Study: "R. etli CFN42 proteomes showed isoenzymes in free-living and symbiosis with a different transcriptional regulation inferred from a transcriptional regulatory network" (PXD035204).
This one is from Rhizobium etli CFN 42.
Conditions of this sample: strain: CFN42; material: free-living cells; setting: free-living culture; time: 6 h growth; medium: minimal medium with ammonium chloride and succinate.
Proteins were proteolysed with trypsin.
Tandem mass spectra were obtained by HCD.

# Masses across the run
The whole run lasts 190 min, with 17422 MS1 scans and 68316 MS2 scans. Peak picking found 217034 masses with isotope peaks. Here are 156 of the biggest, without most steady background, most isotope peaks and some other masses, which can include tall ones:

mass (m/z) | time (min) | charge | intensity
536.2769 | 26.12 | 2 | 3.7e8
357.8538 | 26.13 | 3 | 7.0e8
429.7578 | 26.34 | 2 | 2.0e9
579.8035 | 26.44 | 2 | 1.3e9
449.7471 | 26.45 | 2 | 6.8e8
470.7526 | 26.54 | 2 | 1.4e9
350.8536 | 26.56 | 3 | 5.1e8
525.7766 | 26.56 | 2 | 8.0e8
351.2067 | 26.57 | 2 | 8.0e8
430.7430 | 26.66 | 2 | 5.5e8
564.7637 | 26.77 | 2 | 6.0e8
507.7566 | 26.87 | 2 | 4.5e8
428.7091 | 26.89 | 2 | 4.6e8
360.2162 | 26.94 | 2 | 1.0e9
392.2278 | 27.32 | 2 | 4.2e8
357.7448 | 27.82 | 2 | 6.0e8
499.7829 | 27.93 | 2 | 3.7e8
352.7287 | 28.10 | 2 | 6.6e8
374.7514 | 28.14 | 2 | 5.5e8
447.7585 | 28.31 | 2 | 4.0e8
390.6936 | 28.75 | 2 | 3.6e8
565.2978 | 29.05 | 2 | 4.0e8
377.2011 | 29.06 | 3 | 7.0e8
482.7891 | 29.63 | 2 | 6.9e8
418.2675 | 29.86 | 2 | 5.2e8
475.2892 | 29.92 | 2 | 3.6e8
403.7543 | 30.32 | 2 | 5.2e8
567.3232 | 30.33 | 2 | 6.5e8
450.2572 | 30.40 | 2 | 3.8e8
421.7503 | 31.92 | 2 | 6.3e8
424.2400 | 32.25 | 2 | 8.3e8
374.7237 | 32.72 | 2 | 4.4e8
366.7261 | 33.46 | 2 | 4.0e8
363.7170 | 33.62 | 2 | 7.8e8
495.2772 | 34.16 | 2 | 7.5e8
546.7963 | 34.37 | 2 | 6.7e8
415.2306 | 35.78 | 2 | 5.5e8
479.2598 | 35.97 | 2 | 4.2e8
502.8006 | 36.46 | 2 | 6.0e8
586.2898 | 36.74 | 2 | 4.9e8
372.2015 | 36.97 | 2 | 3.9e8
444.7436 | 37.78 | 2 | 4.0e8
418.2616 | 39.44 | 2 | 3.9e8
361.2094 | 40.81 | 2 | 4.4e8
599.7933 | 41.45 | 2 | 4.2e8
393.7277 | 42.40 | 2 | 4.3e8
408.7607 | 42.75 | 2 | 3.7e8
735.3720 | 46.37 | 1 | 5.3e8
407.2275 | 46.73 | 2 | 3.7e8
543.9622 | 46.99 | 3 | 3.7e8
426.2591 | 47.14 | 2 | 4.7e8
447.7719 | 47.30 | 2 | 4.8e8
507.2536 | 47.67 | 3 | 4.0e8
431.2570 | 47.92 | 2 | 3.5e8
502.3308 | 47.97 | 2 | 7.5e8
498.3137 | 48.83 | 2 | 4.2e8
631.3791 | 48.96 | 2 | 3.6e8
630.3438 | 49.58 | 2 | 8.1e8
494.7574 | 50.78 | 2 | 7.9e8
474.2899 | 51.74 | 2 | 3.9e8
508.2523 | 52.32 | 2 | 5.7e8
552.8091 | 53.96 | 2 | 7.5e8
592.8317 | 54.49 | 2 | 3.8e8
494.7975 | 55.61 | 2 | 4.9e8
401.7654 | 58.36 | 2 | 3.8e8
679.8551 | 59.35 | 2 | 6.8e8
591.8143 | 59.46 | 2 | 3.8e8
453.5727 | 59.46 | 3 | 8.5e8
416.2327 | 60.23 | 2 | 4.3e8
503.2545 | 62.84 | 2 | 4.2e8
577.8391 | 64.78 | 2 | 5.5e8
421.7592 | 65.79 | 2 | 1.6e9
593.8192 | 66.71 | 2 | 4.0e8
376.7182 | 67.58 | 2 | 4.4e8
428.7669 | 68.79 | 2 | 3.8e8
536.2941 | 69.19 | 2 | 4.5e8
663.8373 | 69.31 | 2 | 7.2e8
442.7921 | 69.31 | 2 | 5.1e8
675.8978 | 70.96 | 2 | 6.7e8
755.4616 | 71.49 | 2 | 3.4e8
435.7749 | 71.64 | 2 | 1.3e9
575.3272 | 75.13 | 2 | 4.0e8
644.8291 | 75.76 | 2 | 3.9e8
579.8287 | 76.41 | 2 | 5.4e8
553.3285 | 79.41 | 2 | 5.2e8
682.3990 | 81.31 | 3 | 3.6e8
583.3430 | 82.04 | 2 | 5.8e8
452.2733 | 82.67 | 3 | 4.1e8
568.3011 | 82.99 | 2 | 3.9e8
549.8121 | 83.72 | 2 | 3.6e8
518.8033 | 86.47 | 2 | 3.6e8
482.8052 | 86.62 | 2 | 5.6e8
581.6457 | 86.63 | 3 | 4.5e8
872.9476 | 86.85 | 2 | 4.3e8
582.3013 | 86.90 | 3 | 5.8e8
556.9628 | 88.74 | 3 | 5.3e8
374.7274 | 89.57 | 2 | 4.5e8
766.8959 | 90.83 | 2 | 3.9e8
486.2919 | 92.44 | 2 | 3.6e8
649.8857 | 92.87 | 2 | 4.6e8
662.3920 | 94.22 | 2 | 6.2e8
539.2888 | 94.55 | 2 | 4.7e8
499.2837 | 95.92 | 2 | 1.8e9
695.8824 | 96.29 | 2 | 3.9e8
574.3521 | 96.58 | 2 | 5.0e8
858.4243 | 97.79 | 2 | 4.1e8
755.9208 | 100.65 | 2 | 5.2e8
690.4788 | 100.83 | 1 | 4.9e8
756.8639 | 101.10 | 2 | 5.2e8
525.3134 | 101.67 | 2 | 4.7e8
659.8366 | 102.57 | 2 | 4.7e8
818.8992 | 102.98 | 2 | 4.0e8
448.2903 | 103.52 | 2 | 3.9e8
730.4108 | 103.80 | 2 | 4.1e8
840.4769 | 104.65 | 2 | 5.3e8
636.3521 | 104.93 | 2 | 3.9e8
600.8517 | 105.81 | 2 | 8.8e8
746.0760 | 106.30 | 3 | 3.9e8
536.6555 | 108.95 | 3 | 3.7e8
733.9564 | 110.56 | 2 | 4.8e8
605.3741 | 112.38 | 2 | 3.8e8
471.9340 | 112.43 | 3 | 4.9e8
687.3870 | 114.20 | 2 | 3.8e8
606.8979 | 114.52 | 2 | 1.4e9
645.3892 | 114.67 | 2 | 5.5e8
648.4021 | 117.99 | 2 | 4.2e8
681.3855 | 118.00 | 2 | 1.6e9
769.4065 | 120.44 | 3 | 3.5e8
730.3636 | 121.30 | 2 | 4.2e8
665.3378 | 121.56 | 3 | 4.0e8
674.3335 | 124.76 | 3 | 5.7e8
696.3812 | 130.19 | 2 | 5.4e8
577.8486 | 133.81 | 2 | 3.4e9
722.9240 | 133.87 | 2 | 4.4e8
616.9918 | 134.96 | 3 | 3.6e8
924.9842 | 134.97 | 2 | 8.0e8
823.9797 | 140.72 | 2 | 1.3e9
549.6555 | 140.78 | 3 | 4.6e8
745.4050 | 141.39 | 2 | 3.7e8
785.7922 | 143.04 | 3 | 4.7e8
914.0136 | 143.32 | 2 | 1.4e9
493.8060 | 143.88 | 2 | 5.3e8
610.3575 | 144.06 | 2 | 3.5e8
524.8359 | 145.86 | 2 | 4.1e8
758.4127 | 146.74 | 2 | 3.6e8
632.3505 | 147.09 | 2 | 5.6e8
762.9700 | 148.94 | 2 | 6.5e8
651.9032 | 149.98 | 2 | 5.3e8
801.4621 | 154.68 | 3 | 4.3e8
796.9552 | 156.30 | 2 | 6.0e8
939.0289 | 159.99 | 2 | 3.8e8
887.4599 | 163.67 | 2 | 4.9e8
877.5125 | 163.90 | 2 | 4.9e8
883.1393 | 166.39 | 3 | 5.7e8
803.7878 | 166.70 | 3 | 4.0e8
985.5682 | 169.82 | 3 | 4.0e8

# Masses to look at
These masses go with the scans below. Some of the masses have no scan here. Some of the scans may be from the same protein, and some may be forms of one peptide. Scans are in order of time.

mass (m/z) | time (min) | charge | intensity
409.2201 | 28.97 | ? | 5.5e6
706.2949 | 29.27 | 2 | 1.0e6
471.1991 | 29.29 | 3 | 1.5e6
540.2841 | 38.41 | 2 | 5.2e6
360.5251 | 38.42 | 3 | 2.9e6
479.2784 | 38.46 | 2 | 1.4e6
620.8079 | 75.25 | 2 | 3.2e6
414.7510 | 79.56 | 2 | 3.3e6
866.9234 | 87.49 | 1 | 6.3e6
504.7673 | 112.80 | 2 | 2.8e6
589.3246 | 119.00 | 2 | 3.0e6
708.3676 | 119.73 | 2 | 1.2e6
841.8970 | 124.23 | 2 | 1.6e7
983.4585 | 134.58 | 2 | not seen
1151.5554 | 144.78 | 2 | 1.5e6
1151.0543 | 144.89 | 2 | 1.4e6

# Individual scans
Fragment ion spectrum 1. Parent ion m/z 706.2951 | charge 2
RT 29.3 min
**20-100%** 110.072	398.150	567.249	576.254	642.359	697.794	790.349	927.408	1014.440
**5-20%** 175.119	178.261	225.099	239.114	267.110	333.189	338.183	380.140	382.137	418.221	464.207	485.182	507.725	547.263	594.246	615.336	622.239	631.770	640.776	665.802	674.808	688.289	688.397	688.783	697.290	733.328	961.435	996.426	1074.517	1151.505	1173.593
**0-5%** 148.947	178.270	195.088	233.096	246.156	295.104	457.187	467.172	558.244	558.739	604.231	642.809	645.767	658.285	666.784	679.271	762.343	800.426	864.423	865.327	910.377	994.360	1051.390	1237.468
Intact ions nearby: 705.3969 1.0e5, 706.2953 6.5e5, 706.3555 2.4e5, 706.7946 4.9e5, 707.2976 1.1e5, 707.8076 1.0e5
Hits:
#1 MEHSHGGEEGWR (confidence 0.99)
Peak assignments:
* 110.072 = H immonium
* 175.119 = y1
* 195.088 = internal-HG
* 225.099 = internal-HS
* 233.096 = a2
* 239.114 = internal-EH-CO
* 267.110 = internal-EH
* 380.140 = b3-H2O
* 398.150 = b3
* 418.221 = y3
* 457.187 = a4
* 464.207 = y8^2+
* 467.172 = b4-H2O
* 485.182 = b4
* 507.725 = y9^2+
* 547.263 = y4
* 567.249 = y10-H2O^2+
* 576.254 = y10^2+
* 594.246 = a5
* 604.231 = b5-H2O
* 622.239 = b5
* 631.770 = y11-H2O^2+
* 640.776 = y11^2+
* 697.290 = precursor-H2O^2+
* 697.794 = precursor-H2O^2+ iso1
* 733.328 = y6
* 790.349 = y7
* 865.327 = b8
* 910.377 = y8-NH3
* 927.408 = y8
* 996.426 = y9-H2O
* 1014.440 = y9
* 1051.390 = b10
* 1151.505 = y10
* 1237.468 = b11

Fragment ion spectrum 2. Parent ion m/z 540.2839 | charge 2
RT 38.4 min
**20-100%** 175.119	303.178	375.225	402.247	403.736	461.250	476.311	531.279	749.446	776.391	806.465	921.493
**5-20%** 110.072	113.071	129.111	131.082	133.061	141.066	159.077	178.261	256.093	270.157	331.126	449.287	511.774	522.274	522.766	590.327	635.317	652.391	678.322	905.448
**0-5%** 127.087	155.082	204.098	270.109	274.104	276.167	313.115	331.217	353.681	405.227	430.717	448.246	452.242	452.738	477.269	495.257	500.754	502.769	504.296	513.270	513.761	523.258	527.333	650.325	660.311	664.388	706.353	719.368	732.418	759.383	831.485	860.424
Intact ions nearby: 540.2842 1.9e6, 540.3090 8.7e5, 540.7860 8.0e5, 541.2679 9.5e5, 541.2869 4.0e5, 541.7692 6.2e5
Hits:
#1 GTDGPLHVQR (confidence 0.99)
Peak assignments:
* 110.072 = H immonium
* 127.087 = internal-GP-CO
* 131.082 = a2
* 141.066 = b2-H2O
* 155.082 = internal-GP
* 159.077 = b2
* 175.119 = y1
* 256.093 = b3-H2O
* 270.109 = internal-DGP
* 274.104 = b3
* 303.178 = y2
* 313.115 = b4-H2O
* 331.126 = b4
* 375.225 = y6^2+
* 402.247 = y3
* 403.736 = y7^2+
* 405.227 = internal-GPLH
* 452.242 = y8-H2O^2+
* 452.738 = y8-NH3^2+
* 461.250 = y8^2+
* 502.769 = y9-H2O^2+
* 511.774 = y9^2+
* 522.274 = y4-NH3
* 523.258 = b6-H2O
* 531.279 = precursor-H2O^2+
* 650.325 = a7
* 652.391 = y5
* 660.311 = b7-H2O
* 678.322 = b7
* 732.418 = y6-NH3
* 749.446 = y6
* 759.383 = b8-H2O
* 806.465 = y7
* 905.448 = b9
* 921.493 = y8

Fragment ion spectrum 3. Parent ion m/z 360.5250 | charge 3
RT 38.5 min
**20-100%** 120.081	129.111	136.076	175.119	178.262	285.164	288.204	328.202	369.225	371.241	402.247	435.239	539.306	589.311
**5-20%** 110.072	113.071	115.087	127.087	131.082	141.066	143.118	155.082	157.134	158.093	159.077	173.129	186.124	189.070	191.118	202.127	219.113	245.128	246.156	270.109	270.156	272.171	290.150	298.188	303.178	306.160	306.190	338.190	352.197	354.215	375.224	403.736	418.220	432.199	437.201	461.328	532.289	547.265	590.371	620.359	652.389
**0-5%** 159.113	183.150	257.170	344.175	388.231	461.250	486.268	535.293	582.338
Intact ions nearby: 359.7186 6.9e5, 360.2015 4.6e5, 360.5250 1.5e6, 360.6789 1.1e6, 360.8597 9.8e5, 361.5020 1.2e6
Same neutral mass as scan 2, at another charge and at about the same time. Recurring here: scan 2's b2, y1, y2, y3, y5, y6^2+, y7^2+ and y8^2+.
Hits:
#1 GTDGPLHVQR (confidence 0.99)
Peak assignments:
* 110.072 = H immonium
* 131.082 = a2
* 141.066 = b2-H2O
* 158.093 = y1-NH3
* 159.077 = b2
* 175.119 = y1
* 270.109 = internal-DGP
* 270.156 = y4^2+
* 303.178 = y2
* 375.224 = y6^2+
* 402.247 = y3
* 403.736 = y7^2+
* 461.250 = y8^2+
* 539.306 = y4
* 652.389 = y5

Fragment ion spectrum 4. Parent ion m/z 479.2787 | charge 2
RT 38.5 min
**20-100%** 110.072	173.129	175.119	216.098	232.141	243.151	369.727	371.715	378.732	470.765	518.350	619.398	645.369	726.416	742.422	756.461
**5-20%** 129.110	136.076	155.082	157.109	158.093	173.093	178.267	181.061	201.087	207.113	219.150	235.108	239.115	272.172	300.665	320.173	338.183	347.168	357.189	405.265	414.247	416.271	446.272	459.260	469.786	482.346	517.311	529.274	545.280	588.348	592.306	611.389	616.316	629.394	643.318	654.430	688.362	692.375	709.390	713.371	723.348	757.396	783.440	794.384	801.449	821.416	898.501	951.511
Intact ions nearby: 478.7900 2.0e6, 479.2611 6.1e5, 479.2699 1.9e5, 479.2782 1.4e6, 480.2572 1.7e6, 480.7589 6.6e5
Hits:
#1 RIVIEDGR (confidence 0.99)
Peak assignments:
* 157.109 = y1-H2O
* 158.093 = y1-NH3
* 175.119 = y1
* 232.141 = y2
* 347.168 = y3
* 470.765 = precursor-NH3^2+
* 482.346 = b4
* 611.389 = b5
* 688.362 = y6
* 709.390 = b6-NH3
* 726.416 = b6
* 783.440 = b7
* 801.449 = y7

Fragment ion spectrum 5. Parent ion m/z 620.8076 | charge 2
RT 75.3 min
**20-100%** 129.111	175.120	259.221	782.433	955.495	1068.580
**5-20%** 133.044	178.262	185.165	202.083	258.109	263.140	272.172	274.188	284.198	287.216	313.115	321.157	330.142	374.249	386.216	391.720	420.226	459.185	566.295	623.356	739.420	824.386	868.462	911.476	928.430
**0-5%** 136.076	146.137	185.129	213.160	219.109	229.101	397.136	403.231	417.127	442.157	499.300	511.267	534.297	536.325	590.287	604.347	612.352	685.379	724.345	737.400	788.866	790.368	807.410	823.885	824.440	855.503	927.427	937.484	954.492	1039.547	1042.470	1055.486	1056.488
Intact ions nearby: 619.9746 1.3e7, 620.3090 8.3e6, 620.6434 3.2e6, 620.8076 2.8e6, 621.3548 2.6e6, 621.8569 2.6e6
Hits:
#1 SNQEPWINPR (confidence 0.99)
Peak assignments:
* 175.120 = y1
* 202.083 = b2
* 272.172 = y2
* 313.115 = b3-NH3
* 330.142 = b3
* 386.216 = y3
* 391.720 = y6^2+
* 442.157 = b4-NH3
* 459.185 = b4
* 499.300 = y4
* 511.267 = y8-H2O^2+
* 685.379 = y5
* 782.433 = y6
* 911.476 = y7

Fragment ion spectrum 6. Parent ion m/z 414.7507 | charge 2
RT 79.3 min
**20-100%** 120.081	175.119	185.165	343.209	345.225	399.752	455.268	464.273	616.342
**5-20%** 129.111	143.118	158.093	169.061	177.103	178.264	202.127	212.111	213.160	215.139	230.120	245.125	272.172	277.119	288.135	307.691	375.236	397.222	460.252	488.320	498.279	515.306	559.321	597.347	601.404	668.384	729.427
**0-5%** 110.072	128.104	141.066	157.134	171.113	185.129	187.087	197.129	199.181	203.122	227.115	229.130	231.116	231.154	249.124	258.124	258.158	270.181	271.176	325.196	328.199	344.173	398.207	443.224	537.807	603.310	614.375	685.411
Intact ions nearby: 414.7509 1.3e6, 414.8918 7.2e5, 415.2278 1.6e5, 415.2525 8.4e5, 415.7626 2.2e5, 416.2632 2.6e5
Hits:
#1 VIGVDGLR (confidence 0.99)
Peak assignments:
* 158.093 = y1-NH3
* 175.119 = y1
* 185.165 = a2
* 213.160 = b2
* 270.181 = b3
* 271.176 = y2-NH3
* 328.199 = y3-NH3
* 345.225 = y3
* 443.224 = y4-NH3
* 460.252 = y4
* 559.321 = y5
* 616.342 = y6
* 729.427 = y7

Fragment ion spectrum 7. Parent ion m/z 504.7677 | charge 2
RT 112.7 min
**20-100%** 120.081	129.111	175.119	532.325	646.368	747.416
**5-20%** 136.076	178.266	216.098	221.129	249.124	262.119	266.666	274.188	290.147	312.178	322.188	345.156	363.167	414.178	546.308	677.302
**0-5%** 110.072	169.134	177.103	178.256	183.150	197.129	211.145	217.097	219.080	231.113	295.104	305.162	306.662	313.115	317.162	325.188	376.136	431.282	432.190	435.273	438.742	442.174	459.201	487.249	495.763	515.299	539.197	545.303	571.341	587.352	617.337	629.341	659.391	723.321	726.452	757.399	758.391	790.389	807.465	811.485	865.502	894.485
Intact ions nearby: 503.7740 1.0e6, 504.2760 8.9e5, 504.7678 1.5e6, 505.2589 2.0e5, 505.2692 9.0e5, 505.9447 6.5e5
Hits:
#1 GGFTNPLFR (confidence 0.99)
Peak assignments:
* 120.081 = F immonium
* 175.119 = y1
* 183.150 = internal-PL-CO
* 211.145 = internal-PL
* 216.098 = internal-TN
* 221.129 = internal-FT-CO
* 231.113 = internal-FT-H2O
* 249.124 = internal-FT
* 262.119 = b3
* 266.666 = y4^2+
* 305.162 = y2-NH3
* 322.188 = y2
* 325.188 = internal-NPL
* 345.156 = b4-H2O
* 363.167 = b4
* 435.273 = y3
* 438.742 = y7-H2O^2+
* 459.201 = b5-H2O
* 495.763 = precursor-H2O^2+
* 515.299 = y4-NH3
* 532.325 = y4
* 629.341 = y5-NH3
* 646.368 = y5
* 747.416 = y6
* 894.485 = y7

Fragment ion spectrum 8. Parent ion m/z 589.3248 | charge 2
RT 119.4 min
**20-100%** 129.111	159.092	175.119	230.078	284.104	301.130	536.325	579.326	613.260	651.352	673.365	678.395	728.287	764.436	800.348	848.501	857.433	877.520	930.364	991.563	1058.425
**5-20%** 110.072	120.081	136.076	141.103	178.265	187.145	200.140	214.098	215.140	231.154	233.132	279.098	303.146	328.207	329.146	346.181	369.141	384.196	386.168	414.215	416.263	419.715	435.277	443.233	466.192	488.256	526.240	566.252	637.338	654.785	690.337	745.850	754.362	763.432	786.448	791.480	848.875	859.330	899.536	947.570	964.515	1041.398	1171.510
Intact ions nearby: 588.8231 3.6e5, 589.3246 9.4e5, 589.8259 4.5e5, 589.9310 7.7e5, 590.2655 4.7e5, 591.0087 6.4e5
Hits:
#1 DNVGIVYGLAR picked at isotope +1 (confidence 0.99)
Peak assignments:
* 136.076 = Y immonium
* 175.119 = y1
* 230.078 = b2
* 329.146 = b3
* 369.141 = b4-NH3
* 386.168 = b4
* 416.263 = y4
* 579.326 = y5
* 678.395 = y6
* 791.480 = y7
* 848.501 = y8
* 947.570 = y9

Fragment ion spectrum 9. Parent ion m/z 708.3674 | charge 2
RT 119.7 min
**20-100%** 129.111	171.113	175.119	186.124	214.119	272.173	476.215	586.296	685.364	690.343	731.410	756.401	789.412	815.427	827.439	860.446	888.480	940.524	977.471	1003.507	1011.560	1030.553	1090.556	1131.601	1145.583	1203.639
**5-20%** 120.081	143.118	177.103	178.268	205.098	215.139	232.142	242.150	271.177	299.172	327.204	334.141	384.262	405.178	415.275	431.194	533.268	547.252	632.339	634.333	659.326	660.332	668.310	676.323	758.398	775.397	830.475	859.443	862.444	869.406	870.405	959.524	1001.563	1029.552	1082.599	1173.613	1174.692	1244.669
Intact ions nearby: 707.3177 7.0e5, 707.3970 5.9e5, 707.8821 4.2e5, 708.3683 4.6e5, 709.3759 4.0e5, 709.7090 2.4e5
Hits:
#1 GFEAAIAAVPGAEGR (confidence 0.99)
Peak assignments:
* 120.081 = F immonium
* 175.119 = y1
* 177.103 = a2
* 205.098 = b2
* 232.142 = y2
* 242.150 = internal-AAV
* 327.204 = internal-AAIA
* 334.141 = b3
* 405.178 = b4
* 476.215 = b5
* 586.296 = y6
* 632.339 = a7
* 660.332 = b7
* 685.364 = y7
* 756.401 = y8
* 827.439 = y9
* 940.524 = y10
* 1011.560 = y11
* 1082.599 = y12

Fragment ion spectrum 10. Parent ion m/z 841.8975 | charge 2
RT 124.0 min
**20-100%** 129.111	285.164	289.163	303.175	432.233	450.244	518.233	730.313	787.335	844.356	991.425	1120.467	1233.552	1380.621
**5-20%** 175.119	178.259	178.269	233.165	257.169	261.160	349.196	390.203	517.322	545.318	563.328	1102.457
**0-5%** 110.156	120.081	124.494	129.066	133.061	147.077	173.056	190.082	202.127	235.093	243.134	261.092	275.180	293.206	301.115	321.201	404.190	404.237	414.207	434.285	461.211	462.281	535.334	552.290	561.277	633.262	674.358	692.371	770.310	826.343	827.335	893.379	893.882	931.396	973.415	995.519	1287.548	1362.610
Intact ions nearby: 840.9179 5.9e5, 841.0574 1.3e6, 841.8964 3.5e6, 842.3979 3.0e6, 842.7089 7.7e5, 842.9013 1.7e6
Hits: none found

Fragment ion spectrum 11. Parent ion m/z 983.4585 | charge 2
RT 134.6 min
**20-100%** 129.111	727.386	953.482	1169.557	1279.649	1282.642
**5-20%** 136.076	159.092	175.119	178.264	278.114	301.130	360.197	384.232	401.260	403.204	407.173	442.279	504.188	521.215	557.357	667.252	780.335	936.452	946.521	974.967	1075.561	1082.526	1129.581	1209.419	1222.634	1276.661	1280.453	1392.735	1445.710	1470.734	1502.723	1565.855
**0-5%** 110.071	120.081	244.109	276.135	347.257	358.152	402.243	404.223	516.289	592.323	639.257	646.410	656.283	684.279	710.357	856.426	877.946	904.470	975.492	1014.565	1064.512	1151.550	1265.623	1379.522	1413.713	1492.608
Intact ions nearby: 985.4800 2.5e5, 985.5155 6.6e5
Hits:
#1 YNWGYLSEPEPNLNNR (confidence 0.99)
Peak assignments:
* 136.076 = Y immonium
* 159.092 = W immonium
* 175.119 = y1
* 244.109 = internal-WG
* 278.114 = b2
* 301.130 = internal-NW
* 358.152 = internal-NWG
* 403.204 = y3
* 407.173 = internal-WGY
* 504.188 = b4-NH3
* 516.289 = y4
* 521.215 = b4
* 656.283 = a5
* 667.252 = b5-NH3
* 684.279 = b5
* 710.357 = y6-NH3
* 727.386 = y6
* 780.335 = b6-NH3
* 856.426 = y7
* 936.452 = y8-NH3
* 953.482 = y8
* 1064.512 = y9-H2O
* 1082.526 = y9
* 1151.550 = y10-H2O
* 1169.557 = y10
* 1265.623 = y11-NH3
* 1282.642 = y11
* 1445.710 = y12
* 1502.723 = y13

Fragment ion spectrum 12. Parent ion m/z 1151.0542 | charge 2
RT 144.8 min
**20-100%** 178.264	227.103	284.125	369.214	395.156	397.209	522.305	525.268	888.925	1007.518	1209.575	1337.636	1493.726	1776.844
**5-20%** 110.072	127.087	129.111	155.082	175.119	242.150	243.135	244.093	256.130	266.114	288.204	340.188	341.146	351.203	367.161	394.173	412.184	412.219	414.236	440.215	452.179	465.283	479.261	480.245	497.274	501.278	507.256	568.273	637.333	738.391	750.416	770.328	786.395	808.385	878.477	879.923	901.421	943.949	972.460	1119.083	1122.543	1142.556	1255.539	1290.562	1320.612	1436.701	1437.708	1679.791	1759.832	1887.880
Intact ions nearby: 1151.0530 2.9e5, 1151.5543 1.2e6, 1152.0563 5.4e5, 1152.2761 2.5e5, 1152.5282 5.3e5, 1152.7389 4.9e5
Hits:
#1 GPEIQPGEGVQSDEQIDSFLR (confidence 0.99)
Peak assignments:
* 127.087 = a2
* 155.082 = b2
* 175.119 = y1
* 227.103 = internal-PE
* 242.150 = internal-IQ
* 243.135 = internal-EI
* 244.093 = internal-GEG
* 256.130 = a3
* 266.114 = b3-H2O
* 284.125 = b3
* 288.204 = y2
* 340.188 = internal-PEI
* 341.146 = internal-PGEG
* 369.214 = a4
* 397.209 = b4
* 412.184 = internal-QPGE
* 440.215 = internal-PGEGV
* 497.274 = a5
* 507.256 = b5-H2O
* 522.305 = y4
* 525.268 = b5
* 568.273 = internal-PGEGVQ
* 637.333 = y5
* 750.416 = y6
* 808.385 = b8
* 878.477 = y7
* 879.923 = y16-H2O^2+
* 888.925 = y16^2+
* 943.949 = y17-H2O^2+
* 1007.518 = y8
* 1122.543 = y9
* 1209.575 = y10
* 1320.612 = y11-NH3
* 1337.636 = y11
* 1436.701 = y12
* 1437.708 = y12 iso1
* 1493.726 = y13
* 1679.791 = y15
* 1759.832 = y16-NH3
* 1776.844 = y16
* 1887.880 = y17-NH3

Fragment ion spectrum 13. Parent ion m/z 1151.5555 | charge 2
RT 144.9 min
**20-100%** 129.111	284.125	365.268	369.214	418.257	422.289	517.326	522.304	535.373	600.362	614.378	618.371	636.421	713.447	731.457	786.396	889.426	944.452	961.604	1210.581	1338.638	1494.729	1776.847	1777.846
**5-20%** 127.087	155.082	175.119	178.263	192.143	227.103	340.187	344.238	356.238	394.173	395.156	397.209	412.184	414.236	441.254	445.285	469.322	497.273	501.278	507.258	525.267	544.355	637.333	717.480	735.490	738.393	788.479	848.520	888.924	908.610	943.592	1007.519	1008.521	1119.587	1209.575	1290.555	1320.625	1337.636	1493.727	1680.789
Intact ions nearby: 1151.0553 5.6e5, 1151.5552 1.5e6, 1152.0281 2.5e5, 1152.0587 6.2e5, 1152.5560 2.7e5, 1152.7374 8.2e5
Hits:
#1 GPEIQPGEGVQSDEQIDSFLR picked at isotope +1 (confidence 0.99)
Peak assignments:
* 127.087 = a2
* 155.082 = b2
* 175.119 = y1
* 284.125 = b3
* 340.187 = internal-PEI
* 369.214 = a4
* 397.209 = b4
* 412.184 = internal-QPGE
* 497.273 = a5
* 507.258 = b5-H2O
* 522.304 = y4
* 525.267 = b5
* 637.333 = y5
* 888.924 = y16^2+
* 889.426 = y16^2+ iso1
* 1007.519 = y8
* 1008.521 = y8 iso1
* 1209.575 = y10
* 1210.581 = y10 iso1
* 1337.636 = y11
* 1338.638 = y11 iso1
* 1493.727 = y13
* 1494.729 = y13 iso1
* 1776.847 = y16
* 1777.846 = y16 iso1

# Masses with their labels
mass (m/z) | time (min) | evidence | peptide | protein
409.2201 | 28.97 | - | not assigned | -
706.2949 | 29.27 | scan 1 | MEHSHGGEEGWR | betA
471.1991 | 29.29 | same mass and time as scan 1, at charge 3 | MEHSHGGEEGWR | betA
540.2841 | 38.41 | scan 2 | GTDGPLHVQR | betA
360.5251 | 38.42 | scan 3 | GTDGPLHVQR | betA
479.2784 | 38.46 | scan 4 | RIVIEDGR | betA (or a close relative)
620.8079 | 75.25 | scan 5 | SNQEPWINPR | betA
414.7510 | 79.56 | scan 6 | VIGVDGLR | betA
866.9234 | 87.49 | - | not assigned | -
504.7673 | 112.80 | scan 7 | GGFTNPLFR | betA
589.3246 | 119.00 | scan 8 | DNVGIVYGLAR picked at isotope +1 | betA
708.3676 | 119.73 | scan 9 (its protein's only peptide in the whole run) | GFEAAIAAVPGAEGR | Probable transcriptional regulator protein, LacI family (Q2KE36) (rests on one peptide)
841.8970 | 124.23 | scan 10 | not assigned | -
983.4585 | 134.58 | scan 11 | YNWGYLSEPEPNLNNR | betA
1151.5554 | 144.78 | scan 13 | GPEIQPGEGVQSDEQIDSFLR picked at isotope +1 | betA
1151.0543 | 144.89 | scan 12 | GPEIQPGEGVQSDEQIDSFLR | betA

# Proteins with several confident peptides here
- Scans 1, 2, 3, 4, 5, 6, 7, 8, 11, 12 and 13: 9 peptides of Oxygen-dependent choline dehydrogenase (betA, Q2KB43). These scans cover residues 58-73, 125-155, 207-225, 437-457, 488-495 and 534-543 of its 549 residues. 1 of the peptides could also come from a close relative.